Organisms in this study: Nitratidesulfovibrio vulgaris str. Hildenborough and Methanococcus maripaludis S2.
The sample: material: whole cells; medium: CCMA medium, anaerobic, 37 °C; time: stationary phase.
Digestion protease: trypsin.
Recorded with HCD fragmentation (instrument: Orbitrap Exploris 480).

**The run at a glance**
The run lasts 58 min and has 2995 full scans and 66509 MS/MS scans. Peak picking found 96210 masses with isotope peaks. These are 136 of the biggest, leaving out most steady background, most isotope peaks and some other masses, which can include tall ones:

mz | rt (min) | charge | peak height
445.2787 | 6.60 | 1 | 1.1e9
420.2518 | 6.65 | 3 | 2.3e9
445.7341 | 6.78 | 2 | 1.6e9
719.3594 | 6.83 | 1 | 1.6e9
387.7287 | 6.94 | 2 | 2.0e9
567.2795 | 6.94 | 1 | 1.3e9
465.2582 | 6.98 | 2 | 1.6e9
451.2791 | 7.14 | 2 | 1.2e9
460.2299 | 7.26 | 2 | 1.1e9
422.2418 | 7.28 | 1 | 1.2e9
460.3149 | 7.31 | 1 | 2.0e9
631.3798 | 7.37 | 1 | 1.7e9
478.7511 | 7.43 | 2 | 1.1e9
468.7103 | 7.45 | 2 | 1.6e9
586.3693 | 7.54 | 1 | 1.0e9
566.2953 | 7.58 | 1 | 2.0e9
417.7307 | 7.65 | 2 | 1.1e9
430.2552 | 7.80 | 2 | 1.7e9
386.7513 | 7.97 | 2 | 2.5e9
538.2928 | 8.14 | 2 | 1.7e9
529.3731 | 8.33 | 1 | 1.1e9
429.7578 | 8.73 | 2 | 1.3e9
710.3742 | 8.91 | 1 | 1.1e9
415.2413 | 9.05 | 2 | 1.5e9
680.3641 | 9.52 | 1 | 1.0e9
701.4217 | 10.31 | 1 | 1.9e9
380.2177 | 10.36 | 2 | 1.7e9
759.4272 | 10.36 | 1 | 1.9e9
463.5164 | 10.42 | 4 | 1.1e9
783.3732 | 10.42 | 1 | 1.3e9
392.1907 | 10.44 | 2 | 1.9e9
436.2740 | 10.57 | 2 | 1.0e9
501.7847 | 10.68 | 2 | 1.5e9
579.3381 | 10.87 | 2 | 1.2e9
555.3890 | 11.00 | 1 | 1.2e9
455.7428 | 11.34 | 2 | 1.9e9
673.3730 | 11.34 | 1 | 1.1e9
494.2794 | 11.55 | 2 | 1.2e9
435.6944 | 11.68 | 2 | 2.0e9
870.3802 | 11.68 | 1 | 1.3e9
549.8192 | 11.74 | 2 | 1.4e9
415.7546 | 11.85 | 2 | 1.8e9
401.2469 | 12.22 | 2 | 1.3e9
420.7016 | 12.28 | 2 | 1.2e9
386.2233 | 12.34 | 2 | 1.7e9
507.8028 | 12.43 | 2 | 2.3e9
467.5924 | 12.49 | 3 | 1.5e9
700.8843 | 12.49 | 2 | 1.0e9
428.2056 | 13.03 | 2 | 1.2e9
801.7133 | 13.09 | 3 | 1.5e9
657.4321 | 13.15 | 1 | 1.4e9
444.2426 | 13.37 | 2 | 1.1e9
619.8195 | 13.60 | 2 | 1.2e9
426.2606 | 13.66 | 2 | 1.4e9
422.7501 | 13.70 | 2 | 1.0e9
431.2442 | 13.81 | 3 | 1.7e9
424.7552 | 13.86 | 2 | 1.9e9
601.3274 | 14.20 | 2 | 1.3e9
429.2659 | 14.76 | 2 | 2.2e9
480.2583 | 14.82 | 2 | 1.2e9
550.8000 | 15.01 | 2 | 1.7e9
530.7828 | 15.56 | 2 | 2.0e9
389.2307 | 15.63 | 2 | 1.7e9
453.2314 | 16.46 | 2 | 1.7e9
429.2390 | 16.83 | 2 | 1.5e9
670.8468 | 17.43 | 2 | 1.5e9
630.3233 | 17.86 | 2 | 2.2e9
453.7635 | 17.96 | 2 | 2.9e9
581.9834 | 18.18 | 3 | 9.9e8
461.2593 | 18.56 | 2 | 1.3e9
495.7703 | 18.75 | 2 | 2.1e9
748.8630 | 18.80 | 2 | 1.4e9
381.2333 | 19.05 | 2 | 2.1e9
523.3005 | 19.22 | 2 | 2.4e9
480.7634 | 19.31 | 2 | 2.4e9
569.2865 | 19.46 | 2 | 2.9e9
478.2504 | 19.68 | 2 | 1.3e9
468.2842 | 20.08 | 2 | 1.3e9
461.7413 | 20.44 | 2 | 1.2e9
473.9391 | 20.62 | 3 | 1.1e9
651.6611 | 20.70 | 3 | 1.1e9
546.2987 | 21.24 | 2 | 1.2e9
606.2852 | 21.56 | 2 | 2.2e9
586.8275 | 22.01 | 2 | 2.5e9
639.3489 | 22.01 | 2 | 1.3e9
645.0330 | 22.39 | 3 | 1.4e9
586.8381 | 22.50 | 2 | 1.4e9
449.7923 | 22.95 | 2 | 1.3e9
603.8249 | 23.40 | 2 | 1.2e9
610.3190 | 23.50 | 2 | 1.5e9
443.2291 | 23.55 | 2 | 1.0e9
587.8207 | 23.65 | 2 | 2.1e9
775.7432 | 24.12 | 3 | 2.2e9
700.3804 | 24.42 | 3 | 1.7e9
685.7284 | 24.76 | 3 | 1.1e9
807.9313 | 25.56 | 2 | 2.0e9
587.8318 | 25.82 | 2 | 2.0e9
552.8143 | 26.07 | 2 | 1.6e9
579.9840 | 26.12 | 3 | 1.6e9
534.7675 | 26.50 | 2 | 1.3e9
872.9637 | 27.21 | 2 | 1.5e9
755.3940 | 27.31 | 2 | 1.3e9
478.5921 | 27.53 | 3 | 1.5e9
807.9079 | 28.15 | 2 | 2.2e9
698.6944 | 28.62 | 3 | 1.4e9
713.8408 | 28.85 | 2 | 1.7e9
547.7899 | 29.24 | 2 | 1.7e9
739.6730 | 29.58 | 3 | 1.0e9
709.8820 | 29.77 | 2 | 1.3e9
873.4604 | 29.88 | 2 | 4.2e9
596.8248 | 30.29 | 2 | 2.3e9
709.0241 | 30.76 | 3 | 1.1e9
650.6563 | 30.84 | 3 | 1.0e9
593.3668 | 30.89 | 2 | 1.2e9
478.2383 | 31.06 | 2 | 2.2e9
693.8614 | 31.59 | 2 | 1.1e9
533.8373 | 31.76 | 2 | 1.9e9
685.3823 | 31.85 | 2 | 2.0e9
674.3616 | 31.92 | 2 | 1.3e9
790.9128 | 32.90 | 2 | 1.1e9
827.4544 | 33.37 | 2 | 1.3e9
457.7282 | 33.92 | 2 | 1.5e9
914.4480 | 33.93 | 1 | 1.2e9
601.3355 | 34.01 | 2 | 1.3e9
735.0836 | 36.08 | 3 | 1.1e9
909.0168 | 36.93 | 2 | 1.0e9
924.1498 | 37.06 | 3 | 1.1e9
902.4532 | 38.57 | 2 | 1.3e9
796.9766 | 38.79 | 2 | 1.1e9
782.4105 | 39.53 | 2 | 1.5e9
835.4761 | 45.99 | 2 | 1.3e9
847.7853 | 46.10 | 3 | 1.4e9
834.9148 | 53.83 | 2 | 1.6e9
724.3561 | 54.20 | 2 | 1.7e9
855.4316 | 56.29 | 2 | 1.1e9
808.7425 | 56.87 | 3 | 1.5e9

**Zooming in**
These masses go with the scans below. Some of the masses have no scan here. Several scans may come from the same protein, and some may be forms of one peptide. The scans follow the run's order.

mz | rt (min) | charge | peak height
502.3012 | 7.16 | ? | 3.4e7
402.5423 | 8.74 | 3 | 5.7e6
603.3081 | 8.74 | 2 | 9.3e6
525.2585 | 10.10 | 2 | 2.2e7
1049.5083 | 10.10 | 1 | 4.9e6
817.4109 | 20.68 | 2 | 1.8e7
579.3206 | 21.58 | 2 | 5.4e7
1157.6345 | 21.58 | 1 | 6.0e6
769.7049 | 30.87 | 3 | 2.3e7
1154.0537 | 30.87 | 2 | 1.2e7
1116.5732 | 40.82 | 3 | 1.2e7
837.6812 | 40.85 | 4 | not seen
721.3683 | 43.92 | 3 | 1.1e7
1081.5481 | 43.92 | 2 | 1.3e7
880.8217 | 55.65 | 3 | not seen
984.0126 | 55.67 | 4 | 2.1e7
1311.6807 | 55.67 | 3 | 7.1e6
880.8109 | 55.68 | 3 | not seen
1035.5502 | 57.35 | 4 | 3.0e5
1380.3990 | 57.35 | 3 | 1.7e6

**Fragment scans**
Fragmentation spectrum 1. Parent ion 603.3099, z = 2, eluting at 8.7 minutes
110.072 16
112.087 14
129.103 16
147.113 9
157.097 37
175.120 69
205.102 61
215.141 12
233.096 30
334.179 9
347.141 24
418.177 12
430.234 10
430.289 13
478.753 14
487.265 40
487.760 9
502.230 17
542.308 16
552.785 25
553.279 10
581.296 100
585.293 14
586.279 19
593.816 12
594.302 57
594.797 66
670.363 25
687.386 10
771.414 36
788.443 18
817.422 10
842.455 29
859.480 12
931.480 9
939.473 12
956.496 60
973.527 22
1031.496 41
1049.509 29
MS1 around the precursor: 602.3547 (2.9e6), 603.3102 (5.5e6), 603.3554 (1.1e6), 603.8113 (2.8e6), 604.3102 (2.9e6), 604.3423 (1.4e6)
Candidate: TMNATQEVRR
P(correct): 0.99
Annotated peaks:
m/z 112.087: R-17 immonium
m/z 175.120: y1
m/z 205.102: a2
m/z 233.096: b2
m/z 347.141: b3
m/z 418.177: b4
m/z 430.289: y3
m/z 478.753: y8-17^2
m/z 487.265: y8^2
m/z 542.308: y4-17
m/z 552.785: y9^2
m/z 594.302: parent-18^2
m/z 594.797: parent-17^2
m/z 670.363: y5-17
m/z 687.386: y5
m/z 771.414: y6-17
m/z 788.443: y6
m/z 842.455: y7-17
m/z 859.480: y7
m/z 956.496: y8-17
m/z 973.527: y8
m/z 1031.496: b9

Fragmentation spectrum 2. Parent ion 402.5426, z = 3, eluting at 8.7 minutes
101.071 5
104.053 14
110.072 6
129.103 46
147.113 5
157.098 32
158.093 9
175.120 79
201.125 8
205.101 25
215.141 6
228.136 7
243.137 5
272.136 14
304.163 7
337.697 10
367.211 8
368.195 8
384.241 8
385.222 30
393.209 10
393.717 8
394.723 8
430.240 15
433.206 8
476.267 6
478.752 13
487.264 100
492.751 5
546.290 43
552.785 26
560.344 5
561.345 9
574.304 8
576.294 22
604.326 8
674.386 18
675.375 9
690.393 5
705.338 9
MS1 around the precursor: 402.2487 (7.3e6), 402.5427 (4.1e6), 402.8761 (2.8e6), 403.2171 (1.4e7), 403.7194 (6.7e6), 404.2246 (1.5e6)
Same neutral mass as scan 1, at another charge and at about the same time. The peaks in common include that scan's y1, y8^2 and y9^2.
Candidate: TMNATQEVRR
P(correct): 0.99
Annotated peaks:
m/z 101.071: Q immonium
m/z 104.053: M immonium
m/z 158.093: y1-17
m/z 175.120: y1
m/z 205.101: a2
m/z 367.211: internal-EVR-18
m/z 385.222: internal-EVR
m/z 394.723: y6^2
m/z 430.240: y7^2
m/z 478.752: y8-17^2
m/z 487.264: y8^2
m/z 552.785: y9^2

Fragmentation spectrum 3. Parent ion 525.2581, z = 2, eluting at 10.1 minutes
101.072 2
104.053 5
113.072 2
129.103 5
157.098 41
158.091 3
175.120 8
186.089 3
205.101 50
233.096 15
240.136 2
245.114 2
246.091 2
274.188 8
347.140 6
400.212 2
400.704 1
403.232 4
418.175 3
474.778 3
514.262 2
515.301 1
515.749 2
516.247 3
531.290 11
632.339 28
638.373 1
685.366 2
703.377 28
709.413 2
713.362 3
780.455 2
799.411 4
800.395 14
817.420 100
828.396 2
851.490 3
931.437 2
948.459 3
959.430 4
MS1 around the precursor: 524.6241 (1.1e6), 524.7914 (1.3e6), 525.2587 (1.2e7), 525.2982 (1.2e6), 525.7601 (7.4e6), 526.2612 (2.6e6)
Against scan 1, the neutral mass is about 156.10 Da lighter. Shared peaks include scan 1's b2, b3, b4 and y1. Moved by the same mass: scan 1's y3 to 274.188 (y2 here), y5 to 531.290 (y4 here), y6 to 632.339 (y5 here), y7 to 703.377 (y6 here), y8 to 817.420 (y7 here).
Candidate: TMNATQEVR
P(correct): 0.99
Annotated peaks:
m/z 101.072: Q immonium
m/z 104.053: M immonium
m/z 158.091: y1-17
m/z 175.120: y1
m/z 186.089: internal-NA
m/z 205.101: a2
m/z 233.096: b2
m/z 246.091: internal-MN
m/z 274.188: y2
m/z 347.140: b3
m/z 400.212: y7-18^2
m/z 400.704: y7-17^2
m/z 403.232: y3
m/z 418.175: b4
m/z 514.262: y4-17
m/z 516.247: parent-18^2
m/z 531.290: y4
m/z 632.339: y5
m/z 685.366: y6-18
m/z 703.377: y6
m/z 799.411: y7-18
m/z 800.395: y7-17
m/z 817.420: y7
m/z 931.437: y8-17
m/z 948.459: y8
Probable co-eluting peptide: TPAAAAAHIAR, charge 2, m/z 525.30; its peaks: y6 638.373, y7 709.413, y8 780.455, y9 851.490

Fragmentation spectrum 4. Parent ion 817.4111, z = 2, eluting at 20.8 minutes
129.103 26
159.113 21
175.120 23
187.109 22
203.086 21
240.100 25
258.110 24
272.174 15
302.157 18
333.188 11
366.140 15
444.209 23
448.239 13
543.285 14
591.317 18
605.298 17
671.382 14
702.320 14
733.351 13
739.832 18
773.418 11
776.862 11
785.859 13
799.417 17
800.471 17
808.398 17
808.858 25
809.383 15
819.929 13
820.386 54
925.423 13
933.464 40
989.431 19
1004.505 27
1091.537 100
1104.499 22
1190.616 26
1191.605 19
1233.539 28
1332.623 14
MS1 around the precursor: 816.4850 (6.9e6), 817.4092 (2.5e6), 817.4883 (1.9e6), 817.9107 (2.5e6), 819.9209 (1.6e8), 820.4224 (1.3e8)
Candidate: SVEQVSALSEETAQR
P(correct): 0.99
Annotated peaks:
m/z 159.113: a2
m/z 175.120: y1
m/z 187.109: b2
m/z 240.100: internal-EQ-18
m/z 258.110: internal-EQ
m/z 444.209: b4
m/z 543.285: b5
m/z 733.351: y6
m/z 808.398: parent-18^2
m/z 820.386: y7
m/z 933.464: y8
m/z 1004.505: y9
m/z 1091.537: y10
m/z 1190.616: y11
Probable co-eluting peptide: MAVVEGDLQTDNDAR, charge 2, m/z 817.38; its peaks: b2 203.086, b3 302.157, b7 702.320, y10 1104.499, y11 1233.539

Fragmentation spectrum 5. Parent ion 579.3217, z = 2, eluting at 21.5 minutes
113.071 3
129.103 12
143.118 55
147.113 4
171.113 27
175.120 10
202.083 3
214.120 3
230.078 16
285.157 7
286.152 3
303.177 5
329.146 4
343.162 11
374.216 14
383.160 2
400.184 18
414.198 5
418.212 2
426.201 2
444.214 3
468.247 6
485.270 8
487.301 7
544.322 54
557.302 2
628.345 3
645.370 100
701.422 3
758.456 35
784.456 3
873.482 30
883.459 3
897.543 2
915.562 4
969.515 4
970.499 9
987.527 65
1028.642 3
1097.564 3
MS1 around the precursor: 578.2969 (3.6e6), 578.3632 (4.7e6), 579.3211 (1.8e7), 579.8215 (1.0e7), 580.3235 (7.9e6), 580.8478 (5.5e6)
Candidate: AVNDLTGLAQR
P(correct): 0.99
Annotated peaks:
m/z 143.118: a2
m/z 171.113: b2
m/z 175.120: y1
m/z 202.083: internal-ND-28
m/z 214.120: internal-VN
m/z 230.078: internal-ND
m/z 285.157: b3
m/z 286.152: y2-17
m/z 303.177: y2
m/z 329.146: internal-VND
m/z 343.162: internal-NDL
m/z 374.216: y3
m/z 383.160: b4-17
m/z 400.184: b4
m/z 487.301: y4
m/z 544.322: y5
m/z 628.345: y6-17
m/z 645.370: y6
m/z 758.456: y7
m/z 873.482: y8
m/z 969.515: y9-18
m/z 970.499: y9-17
m/z 987.527: y9

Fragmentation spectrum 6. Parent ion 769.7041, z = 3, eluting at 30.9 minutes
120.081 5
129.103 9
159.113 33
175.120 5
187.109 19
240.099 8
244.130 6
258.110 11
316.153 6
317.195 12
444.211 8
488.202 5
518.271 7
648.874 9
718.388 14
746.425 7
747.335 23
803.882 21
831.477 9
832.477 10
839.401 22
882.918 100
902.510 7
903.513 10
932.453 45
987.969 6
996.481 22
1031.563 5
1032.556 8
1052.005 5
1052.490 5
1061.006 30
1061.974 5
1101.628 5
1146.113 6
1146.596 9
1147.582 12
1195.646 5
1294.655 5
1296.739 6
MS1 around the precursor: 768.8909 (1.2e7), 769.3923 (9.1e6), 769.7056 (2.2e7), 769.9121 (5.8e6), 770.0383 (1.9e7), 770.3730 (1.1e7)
Compared with scan 4, this peptide measures about 673.28 Da heavier. Recurring here: that scan's b2, b4 and y1.
Candidate: SVEQVSALSEETAQRMEDAAR
P(correct): 0.90
Annotated peaks:
m/z 159.113: a2
m/z 175.120: y1
m/z 187.109: b2
m/z 240.099: internal-EQ-18
m/z 258.110: internal-EQ
m/z 316.153: b3
m/z 317.195: y3
m/z 444.211: b4
m/z 747.335: y13^2
m/z 803.882: y14^2
m/z 839.401: y15^2
m/z 882.918: y16^2
m/z 932.453: y17^2
m/z 987.969: y18-17^2
m/z 996.481: y18^2
m/z 1052.005: y19-18^2
m/z 1052.490: y19-17^2
m/z 1061.006: y19^2
Probable co-eluting peptide: AATFDEALSIANGTR, charge 2, m/z 768.89; its peaks: b3 244.130, y5 518.271, y7 718.388, y8 831.477, y9 902.510

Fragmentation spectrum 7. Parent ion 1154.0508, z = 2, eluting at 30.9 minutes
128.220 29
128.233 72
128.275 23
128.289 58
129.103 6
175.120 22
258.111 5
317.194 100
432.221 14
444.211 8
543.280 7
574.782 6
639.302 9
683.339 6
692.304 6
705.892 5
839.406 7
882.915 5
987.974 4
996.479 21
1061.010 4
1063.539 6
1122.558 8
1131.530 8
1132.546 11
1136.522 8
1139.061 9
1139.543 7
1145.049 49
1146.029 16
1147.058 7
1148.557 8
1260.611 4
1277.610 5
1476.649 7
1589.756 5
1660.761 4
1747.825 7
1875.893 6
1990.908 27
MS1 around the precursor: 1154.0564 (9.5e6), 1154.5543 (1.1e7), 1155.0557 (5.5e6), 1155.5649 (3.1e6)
The same neutral mass as scan 6, in a different charge state and at about the same time. Recurring here: scan 6's b4, y1, y3, y15^2, y16^2, y18^2 and y19^2.
Candidate: SVEQVSALSEETAQRMEDAAR
P(correct): 0.99
Annotated peaks:
m/z 175.120: y1
m/z 258.111: internal-EQ
m/z 317.194: y3
m/z 432.221: y4
m/z 444.211: b4
m/z 543.280: b5
m/z 574.782: y10^2
m/z 639.302: y11^2
m/z 683.339: b7-18
m/z 692.304: y6
m/z 839.406: y15^2
m/z 882.915: y16^2
m/z 987.974: y18-17^2
m/z 996.479: y18^2
m/z 1061.010: y19^2
m/z 1131.530: y10-17
m/z 1145.049: parent-18^2
m/z 1148.557: y10
m/z 1260.611: b12
m/z 1277.610: y11
m/z 1476.649: y13-17
m/z 1589.756: y14-17
m/z 1660.761: y15-17
m/z 1747.825: y16-17
m/z 1875.893: b17
m/z 1990.908: b18

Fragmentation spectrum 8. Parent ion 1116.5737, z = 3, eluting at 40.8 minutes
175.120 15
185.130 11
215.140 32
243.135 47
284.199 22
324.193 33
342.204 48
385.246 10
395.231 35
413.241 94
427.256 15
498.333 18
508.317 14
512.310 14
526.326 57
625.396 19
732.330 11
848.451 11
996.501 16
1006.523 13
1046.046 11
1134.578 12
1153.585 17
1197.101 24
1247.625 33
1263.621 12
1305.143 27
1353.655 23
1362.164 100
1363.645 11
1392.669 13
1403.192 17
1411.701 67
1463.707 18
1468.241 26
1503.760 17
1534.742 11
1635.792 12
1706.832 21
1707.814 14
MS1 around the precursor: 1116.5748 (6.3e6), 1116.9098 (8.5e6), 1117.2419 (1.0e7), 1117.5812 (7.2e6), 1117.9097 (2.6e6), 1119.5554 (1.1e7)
Candidate: EIVALVNDTSSQVTAIATAAEEQSASSEEIKR
P(correct): 0.99
Annotated peaks:
m/z 175.120: y1
m/z 185.130: internal-AL
m/z 215.140: a2
m/z 243.135: b2
m/z 284.199: internal-IVA
m/z 324.193: b3-18
m/z 342.204: b3
m/z 385.246: a4
m/z 395.231: b4-18
m/z 413.241: b4
m/z 498.333: a5
m/z 508.317: b5-18
m/z 526.326: b5
m/z 625.396: b6
m/z 848.451: y7
m/z 996.501: y19^2
m/z 1006.523: y9
m/z 1046.046: y20^2
m/z 1134.578: y10
m/z 1153.585: y22^2
m/z 1197.101: y23^2
m/z 1247.625: y24^2
m/z 1263.621: y11
m/z 1305.143: y25^2
m/z 1353.655: y26-17^2
m/z 1362.164: y26^2
m/z 1392.669: y12
m/z 1403.192: y27-17^2
m/z 1411.701: y27^2
m/z 1463.707: y13
m/z 1468.241: y28^2
m/z 1503.760: y29^2
m/z 1534.742: y14
m/z 1635.792: y15
m/z 1706.832: y16

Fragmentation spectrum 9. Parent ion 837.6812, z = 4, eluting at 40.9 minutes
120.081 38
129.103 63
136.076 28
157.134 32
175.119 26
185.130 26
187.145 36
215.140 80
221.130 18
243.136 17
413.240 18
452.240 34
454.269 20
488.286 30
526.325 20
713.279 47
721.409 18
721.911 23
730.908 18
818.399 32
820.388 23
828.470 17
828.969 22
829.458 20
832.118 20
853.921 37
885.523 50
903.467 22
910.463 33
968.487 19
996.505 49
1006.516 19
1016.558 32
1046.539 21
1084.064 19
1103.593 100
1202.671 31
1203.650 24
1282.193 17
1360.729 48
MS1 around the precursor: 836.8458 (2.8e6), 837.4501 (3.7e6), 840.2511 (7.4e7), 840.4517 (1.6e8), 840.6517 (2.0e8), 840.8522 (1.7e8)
Same neutral mass as scan 8, at another charge and at about the same time. Shared peaks include that scan's b2, b4, b5, y1, y9 and y19^2.
Candidate: EIVALVNDTSSQVTAIATAAEEQSASSEEIKR
P(correct): 0.90
Annotated peaks:
m/z 175.119: y1
m/z 215.140: a2
m/z 243.136: b2
m/z 413.240: b4
m/z 526.325: b5
m/z 818.399: y15^2
m/z 853.921: y16^2
m/z 910.463: y17^2
m/z 996.505: y19^2
m/z 1006.516: y9
Probable co-eluting peptide: TLVGTVSMGNLIAERI, charge 2, m/z 837.48; its peaks: y4 488.286, y8 885.523, y9 1016.558, y10 1103.593, y11 1202.671, y13 1360.729

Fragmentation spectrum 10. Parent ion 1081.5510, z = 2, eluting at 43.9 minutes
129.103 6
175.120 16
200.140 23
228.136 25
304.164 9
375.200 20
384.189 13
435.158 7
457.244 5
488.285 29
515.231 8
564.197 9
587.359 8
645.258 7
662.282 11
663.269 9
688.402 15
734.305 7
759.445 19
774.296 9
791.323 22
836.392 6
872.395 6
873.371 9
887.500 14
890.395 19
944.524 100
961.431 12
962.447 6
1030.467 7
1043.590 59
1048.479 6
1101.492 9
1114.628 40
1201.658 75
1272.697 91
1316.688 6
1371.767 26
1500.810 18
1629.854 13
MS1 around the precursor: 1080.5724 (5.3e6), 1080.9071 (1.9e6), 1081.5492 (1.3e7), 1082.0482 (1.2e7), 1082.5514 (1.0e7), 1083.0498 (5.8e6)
Candidate: NISSMEEVASAVGQATVLAER
P(correct): 0.99
Annotated peaks:
m/z 175.120: y1
m/z 200.140: a2
m/z 228.136: b2
m/z 304.164: y2
m/z 375.200: y3
m/z 384.189: b4-18
m/z 435.158: internal-SSME
m/z 488.285: y4
m/z 515.231: b5-18
m/z 587.359: y5
m/z 645.258: b6-17
m/z 662.282: b6
m/z 688.402: y6
m/z 759.445: y7
m/z 774.296: b7-17
m/z 791.323: b7
m/z 872.395: b8-18
m/z 873.371: b8-17
m/z 887.500: y8
m/z 890.395: b8
m/z 944.524: y9
m/z 961.431: b9
m/z 1043.590: y10
m/z 1101.492: b11-18
m/z 1114.628: y11
m/z 1201.658: y12
m/z 1272.697: y13
m/z 1371.767: y14
m/z 1500.810: y15
m/z 1629.854: y16

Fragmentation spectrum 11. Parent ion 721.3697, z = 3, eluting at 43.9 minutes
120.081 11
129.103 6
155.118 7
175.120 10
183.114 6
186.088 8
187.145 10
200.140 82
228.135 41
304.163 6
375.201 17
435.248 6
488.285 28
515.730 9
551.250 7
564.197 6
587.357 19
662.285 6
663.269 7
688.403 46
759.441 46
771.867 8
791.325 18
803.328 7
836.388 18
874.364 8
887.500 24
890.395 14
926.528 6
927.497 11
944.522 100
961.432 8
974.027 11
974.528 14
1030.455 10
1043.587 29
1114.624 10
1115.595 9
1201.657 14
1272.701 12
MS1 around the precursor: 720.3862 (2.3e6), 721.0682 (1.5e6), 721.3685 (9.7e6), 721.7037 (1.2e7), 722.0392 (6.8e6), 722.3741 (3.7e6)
The same neutral mass as scan 10, at another charge and at about the same time. Recurring here: that scan's y6, y7, y8, y9, y10, y11, y12 and y13.
Candidate: NISSMEEVASAVGQATVLAER
P(correct): 0.99
Annotated peaks:
m/z 175.120: y1
m/z 186.088: internal-GQ
m/z 200.140: a2
m/z 228.135: b2
m/z 304.163: y2
m/z 375.201: y3
m/z 435.248: y8-18^2
m/z 488.285: y4
m/z 587.357: y5
m/z 662.285: b6
m/z 688.403: y6
m/z 759.441: y7
m/z 791.325: b7
m/z 887.500: y8
m/z 890.395: b8
m/z 927.497: y9-17
m/z 944.522: y9
m/z 961.432: b9
m/z 1030.455: b10-18
m/z 1043.587: y10
m/z 1114.624: y11
m/z 1201.657: y12
m/z 1272.701: y13

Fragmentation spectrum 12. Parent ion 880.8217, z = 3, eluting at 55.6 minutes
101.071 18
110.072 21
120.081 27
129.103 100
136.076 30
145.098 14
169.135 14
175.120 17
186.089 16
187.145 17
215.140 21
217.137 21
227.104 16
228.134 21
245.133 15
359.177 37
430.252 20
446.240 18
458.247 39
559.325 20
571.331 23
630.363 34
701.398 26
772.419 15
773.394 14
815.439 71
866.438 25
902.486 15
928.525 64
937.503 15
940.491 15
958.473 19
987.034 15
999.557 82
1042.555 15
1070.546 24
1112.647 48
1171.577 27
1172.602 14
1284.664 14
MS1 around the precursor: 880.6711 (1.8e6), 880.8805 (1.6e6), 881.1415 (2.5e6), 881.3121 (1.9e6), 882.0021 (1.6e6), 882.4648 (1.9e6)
Candidate: IMNVISDIADQTNLLALNAAIEAAR
P(correct): 0.90
Annotated peaks:
m/z 101.071: Q immonium
m/z 175.120: y1
m/z 186.089: internal-NA
m/z 217.137: a2
m/z 228.134: internal-NL
m/z 245.133: b2
m/z 359.177: b3
m/z 430.252: a4
m/z 446.240: y4
m/z 458.247: b4
m/z 559.325: y5
m/z 571.331: b5
m/z 630.363: y6
m/z 701.398: y7
m/z 773.394: b7
m/z 815.439: y8
m/z 928.525: y9
m/z 940.491: b9-17
m/z 999.557: y10
m/z 1112.647: y11

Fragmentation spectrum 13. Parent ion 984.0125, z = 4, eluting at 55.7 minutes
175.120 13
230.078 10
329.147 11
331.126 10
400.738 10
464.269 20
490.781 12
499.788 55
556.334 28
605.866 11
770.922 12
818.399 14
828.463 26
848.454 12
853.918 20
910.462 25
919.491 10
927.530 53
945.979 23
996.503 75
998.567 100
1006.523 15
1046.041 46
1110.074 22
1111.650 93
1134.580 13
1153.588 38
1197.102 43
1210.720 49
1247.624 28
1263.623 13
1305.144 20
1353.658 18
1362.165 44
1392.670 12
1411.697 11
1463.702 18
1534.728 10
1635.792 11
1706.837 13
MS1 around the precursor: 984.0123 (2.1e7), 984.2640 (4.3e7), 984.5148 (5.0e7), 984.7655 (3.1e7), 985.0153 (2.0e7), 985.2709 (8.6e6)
Relative to scan 8, the neutral mass is about 585.32 Da heavier. The peaks in common include scan 8's y19^2, y20^2, y22^2, y23^2, y24^2, y25^2, y26^2 and y27^2. Shifted by that mass: that scan's b2 to 828.463 (b8 here), b3 to 927.530 (b9 here), b4 to 998.567 (b10 here), b5 to 1111.650 (b11 here), b6 to 1210.720 (b12 here).
Candidate: SGTALREIVALVNDTSSQVTAIATAAEEQSASSEEIKR
P(correct): 0.99
Annotated peaks:
m/z 175.120: y1
m/z 230.078: internal-ND
m/z 329.147: internal-VND
m/z 331.126: internal-NDT
m/z 464.269: b9^2
m/z 490.781: b10-18^2
m/z 499.788: b10^2
m/z 556.334: b11^2
m/z 605.866: b12^2
m/z 770.922: b15^2
m/z 818.399: y15^2
m/z 828.463: b8
m/z 848.454: y7
m/z 853.918: y16^2
m/z 910.462: y17^2
m/z 919.491: y8
m/z 927.530: b9
m/z 945.979: y18^2
m/z 996.503: y19^2
m/z 998.567: b10
m/z 1006.523: y9
m/z 1046.041: y20^2
m/z 1110.074: y21^2
m/z 1111.650: b11
m/z 1134.580: y10
m/z 1153.588: y22^2
m/z 1197.102: y23^2
m/z 1210.720: b12
m/z 1247.624: y24^2
m/z 1263.623: y11
m/z 1305.144: y25^2
m/z 1353.658: y26-17^2
m/z 1362.165: y26^2
m/z 1392.670: y12
m/z 1411.697: y27^2
m/z 1463.702: y13
m/z 1534.728: y14
m/z 1635.792: y15
m/z 1706.837: y16

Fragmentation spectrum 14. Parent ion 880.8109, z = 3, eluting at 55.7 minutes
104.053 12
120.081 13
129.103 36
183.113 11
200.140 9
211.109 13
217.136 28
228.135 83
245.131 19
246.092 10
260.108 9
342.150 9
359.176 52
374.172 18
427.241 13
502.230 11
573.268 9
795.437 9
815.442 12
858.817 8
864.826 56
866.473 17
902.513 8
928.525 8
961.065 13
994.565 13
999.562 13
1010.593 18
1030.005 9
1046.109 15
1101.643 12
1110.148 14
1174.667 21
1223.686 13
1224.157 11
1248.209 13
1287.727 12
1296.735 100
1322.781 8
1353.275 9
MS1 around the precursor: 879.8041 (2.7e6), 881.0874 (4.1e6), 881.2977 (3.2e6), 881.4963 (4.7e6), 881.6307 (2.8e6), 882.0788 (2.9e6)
Same precursor as scan 12 and at about the same time. The peaks in common include scan 12's b2, b3, y8, y9 and y10.
Candidate: IMNVISDIADQTNLLALNAAIEAAR
P(correct): 0.60
Runners-up: other (prob. 0.40)
Annotated peaks:
m/z 104.053: M immonium
m/z 217.136: a2
m/z 245.131: b2
m/z 342.150: b3-17
m/z 359.176: b3
m/z 815.442: y8
m/z 928.525: y9
m/z 999.562: y10

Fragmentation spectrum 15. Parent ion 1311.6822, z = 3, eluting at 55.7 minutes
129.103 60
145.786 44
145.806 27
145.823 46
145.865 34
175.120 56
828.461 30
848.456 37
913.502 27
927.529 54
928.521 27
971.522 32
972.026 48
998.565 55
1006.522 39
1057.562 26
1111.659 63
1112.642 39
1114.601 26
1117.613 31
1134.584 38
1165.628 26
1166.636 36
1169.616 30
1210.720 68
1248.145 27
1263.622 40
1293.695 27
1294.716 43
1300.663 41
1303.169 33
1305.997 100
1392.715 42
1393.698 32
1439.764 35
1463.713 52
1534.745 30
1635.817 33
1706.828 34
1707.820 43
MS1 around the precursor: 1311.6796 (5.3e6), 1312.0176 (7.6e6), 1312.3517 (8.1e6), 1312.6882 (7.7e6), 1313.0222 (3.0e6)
Same neutral mass as scan 13, in a different charge state and at about the same time. The peaks in common include scan 13's y1, y7, y9, y10, y11, y13, y14 and y16.
Candidate: SGTALREIVALVNDTSSQVTAIATAAEEQSASSEEIKR
P(correct): 0.90
Annotated peaks:
m/z 175.120: y1
m/z 828.461: b8
m/z 848.456: y7
m/z 927.529: b9
m/z 971.522: b19^2
m/z 972.026: b19^2 iso1
m/z 998.565: b10
m/z 1006.522: y9
m/z 1057.562: b21^2
m/z 1111.659: b11
m/z 1134.584: y10
m/z 1210.720: b12
m/z 1263.622: y11
m/z 1305.997: parent-17^3
m/z 1463.713: y13
m/z 1534.745: y14
m/z 1706.828: y16
m/z 1707.820: y16 iso1

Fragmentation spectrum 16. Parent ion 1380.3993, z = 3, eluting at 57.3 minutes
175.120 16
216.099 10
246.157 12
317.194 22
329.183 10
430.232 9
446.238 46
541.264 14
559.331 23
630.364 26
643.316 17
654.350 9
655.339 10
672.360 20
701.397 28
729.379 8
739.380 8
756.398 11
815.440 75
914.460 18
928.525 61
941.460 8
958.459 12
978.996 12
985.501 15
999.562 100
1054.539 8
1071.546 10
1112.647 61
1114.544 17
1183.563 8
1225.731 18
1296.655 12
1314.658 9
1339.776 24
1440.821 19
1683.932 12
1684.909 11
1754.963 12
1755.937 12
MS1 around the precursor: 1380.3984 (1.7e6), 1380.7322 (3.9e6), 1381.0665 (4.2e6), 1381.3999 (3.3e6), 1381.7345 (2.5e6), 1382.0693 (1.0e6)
Against scan 12, the neutral mass is about 1498.73 Da heavier. The peaks in common include scan 12's y1, y4, y6, y7, y8, y9, y10 and y11.
Candidate: TNLTELGGQAESIGQIMNVISDIADQTNLLALNAAIEAAR
P(correct): 0.90
Annotated peaks:
m/z 175.120: y1
m/z 216.099: b2
m/z 246.157: y2
m/z 317.194: y3
m/z 329.183: b3
m/z 430.232: b4
m/z 446.238: y4
m/z 541.264: b5-18
m/z 630.364: y6
m/z 654.350: b6-18
m/z 655.339: b6-17
m/z 672.360: b6
m/z 701.397: y7
m/z 729.379: b7
m/z 815.440: y8
m/z 914.460: b9
m/z 928.525: y9
m/z 985.501: b10
m/z 999.562: y10
m/z 1112.647: y11
m/z 1114.544: b11
m/z 1183.563: b12-18
m/z 1225.731: y12
m/z 1296.655: b13-18
m/z 1314.658: b13
m/z 1339.776: y13
m/z 1440.821: y14

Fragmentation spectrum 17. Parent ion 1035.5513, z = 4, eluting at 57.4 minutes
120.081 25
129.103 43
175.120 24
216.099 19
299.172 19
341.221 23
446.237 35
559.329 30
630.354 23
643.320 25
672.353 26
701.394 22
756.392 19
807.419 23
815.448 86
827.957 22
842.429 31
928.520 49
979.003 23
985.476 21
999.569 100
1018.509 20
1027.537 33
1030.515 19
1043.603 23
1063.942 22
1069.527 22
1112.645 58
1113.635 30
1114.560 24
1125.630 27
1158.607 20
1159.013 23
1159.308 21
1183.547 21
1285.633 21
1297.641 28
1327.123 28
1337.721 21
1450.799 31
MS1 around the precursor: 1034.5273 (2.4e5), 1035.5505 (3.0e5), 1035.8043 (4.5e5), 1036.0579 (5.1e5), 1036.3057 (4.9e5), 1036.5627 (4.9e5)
Same neutral mass as scan 16, in a different charge state and at about the same time. The peaks in common include scan 16's y1, y4, y6, y7, y8, y9, y10 and y11.
Candidate: TNLTELGGQAESIGQIMNVISDIADQTNLLALNAAIEAAR
P(correct): 0.90
Annotated peaks:
m/z 175.120: y1
m/z 216.099: b2
m/z 299.172: internal-IGQ
m/z 341.221: internal-NLL
m/z 446.237: y4
m/z 559.329: y5
m/z 630.354: y6
m/z 672.353: b6
m/z 701.394: y7
m/z 815.448: y8
m/z 928.520: y9
m/z 985.476: b10
m/z 999.569: y10
m/z 1112.645: y11
m/z 1183.547: b12-18
m/z 1297.641: b13-17

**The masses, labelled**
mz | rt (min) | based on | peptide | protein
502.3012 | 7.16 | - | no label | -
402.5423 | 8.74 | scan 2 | TMNATQEVRR | Methyl-accepting chemotaxis protein (Q72DJ4)
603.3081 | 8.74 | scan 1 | TMNATQEVRR | Methyl-accepting chemotaxis protein (Q72DJ4)
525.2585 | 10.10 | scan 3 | TMNATQEVR | Methyl-accepting chemotaxis protein (Q72DJ4)
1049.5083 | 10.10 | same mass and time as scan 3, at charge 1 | TMNATQEVR | Methyl-accepting chemotaxis protein (Q72DJ4)
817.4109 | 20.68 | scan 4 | SVEQVSALSEETAQR | Methyl-accepting chemotaxis protein (Q72DJ4)
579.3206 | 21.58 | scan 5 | AVNDLTGLAQR | Methyl-accepting chemotaxis protein (Q72DJ4)
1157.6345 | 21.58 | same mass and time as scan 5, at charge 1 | AVNDLTGLAQR | Methyl-accepting chemotaxis protein (Q72DJ4)
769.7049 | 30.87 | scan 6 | SVEQVSALSEETAQRMEDAAR | Methyl-accepting chemotaxis protein (Q72DJ4)
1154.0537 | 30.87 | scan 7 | SVEQVSALSEETAQRMEDAAR | Methyl-accepting chemotaxis protein (Q72DJ4)
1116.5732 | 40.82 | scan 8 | EIVALVNDTSSQVTAIATAAEEQSASSEEIKR | Methyl-accepting chemotaxis protein (Q72DJ4)
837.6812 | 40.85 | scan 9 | EIVALVNDTSSQVTAIATAAEEQSASSEEIKR | Methyl-accepting chemotaxis protein (Q72DJ4)
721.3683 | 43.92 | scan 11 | NISSMEEVASAVGQATVLAER | Methyl-accepting chemotaxis protein (Q72DJ4)
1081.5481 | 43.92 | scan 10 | NISSMEEVASAVGQATVLAER | Methyl-accepting chemotaxis protein (Q72DJ4)
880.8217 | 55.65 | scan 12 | IMNVISDIADQTNLLALNAAIEAAR | Methyl-accepting chemotaxis protein (Q72DJ4)
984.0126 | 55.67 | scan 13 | SGTALREIVALVNDTSSQVTAIATAAEEQSASSEEIKR | Methyl-accepting chemotaxis protein (Q72DJ4)
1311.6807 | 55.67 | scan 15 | SGTALREIVALVNDTSSQVTAIATAAEEQSASSEEIKR | Methyl-accepting chemotaxis protein (Q72DJ4)
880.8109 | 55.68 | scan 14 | IMNVISDIADQTNLLALNAAIEAAR (uncertain) | Methyl-accepting chemotaxis protein (Q72DJ4), if the peptide is right
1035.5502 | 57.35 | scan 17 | TNLTELGGQAESIGQIMNVISDIADQTNLLALNAAIEAAR | Methyl-accepting chemotaxis protein (Q72DJ4)
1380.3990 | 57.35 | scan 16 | TNLTELGGQAESIGQIMNVISDIADQTNLLALNAAIEAAR | Methyl-accepting chemotaxis protein (Q72DJ4)

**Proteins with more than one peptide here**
- Scans 1, 2, 3, 4, 5, 6, 7, 8, 9, 10, 11, 12, 13, 15, 16 and 17: 10 peptides of Methyl-accepting chemotaxis protein (DVU_0935, Q72DJ4, Nitratidesulfovibrio vulgaris). These scans cover residues 655-694, 716-725 and 737-827 of its 834 residues. Scan 14 may belong here too.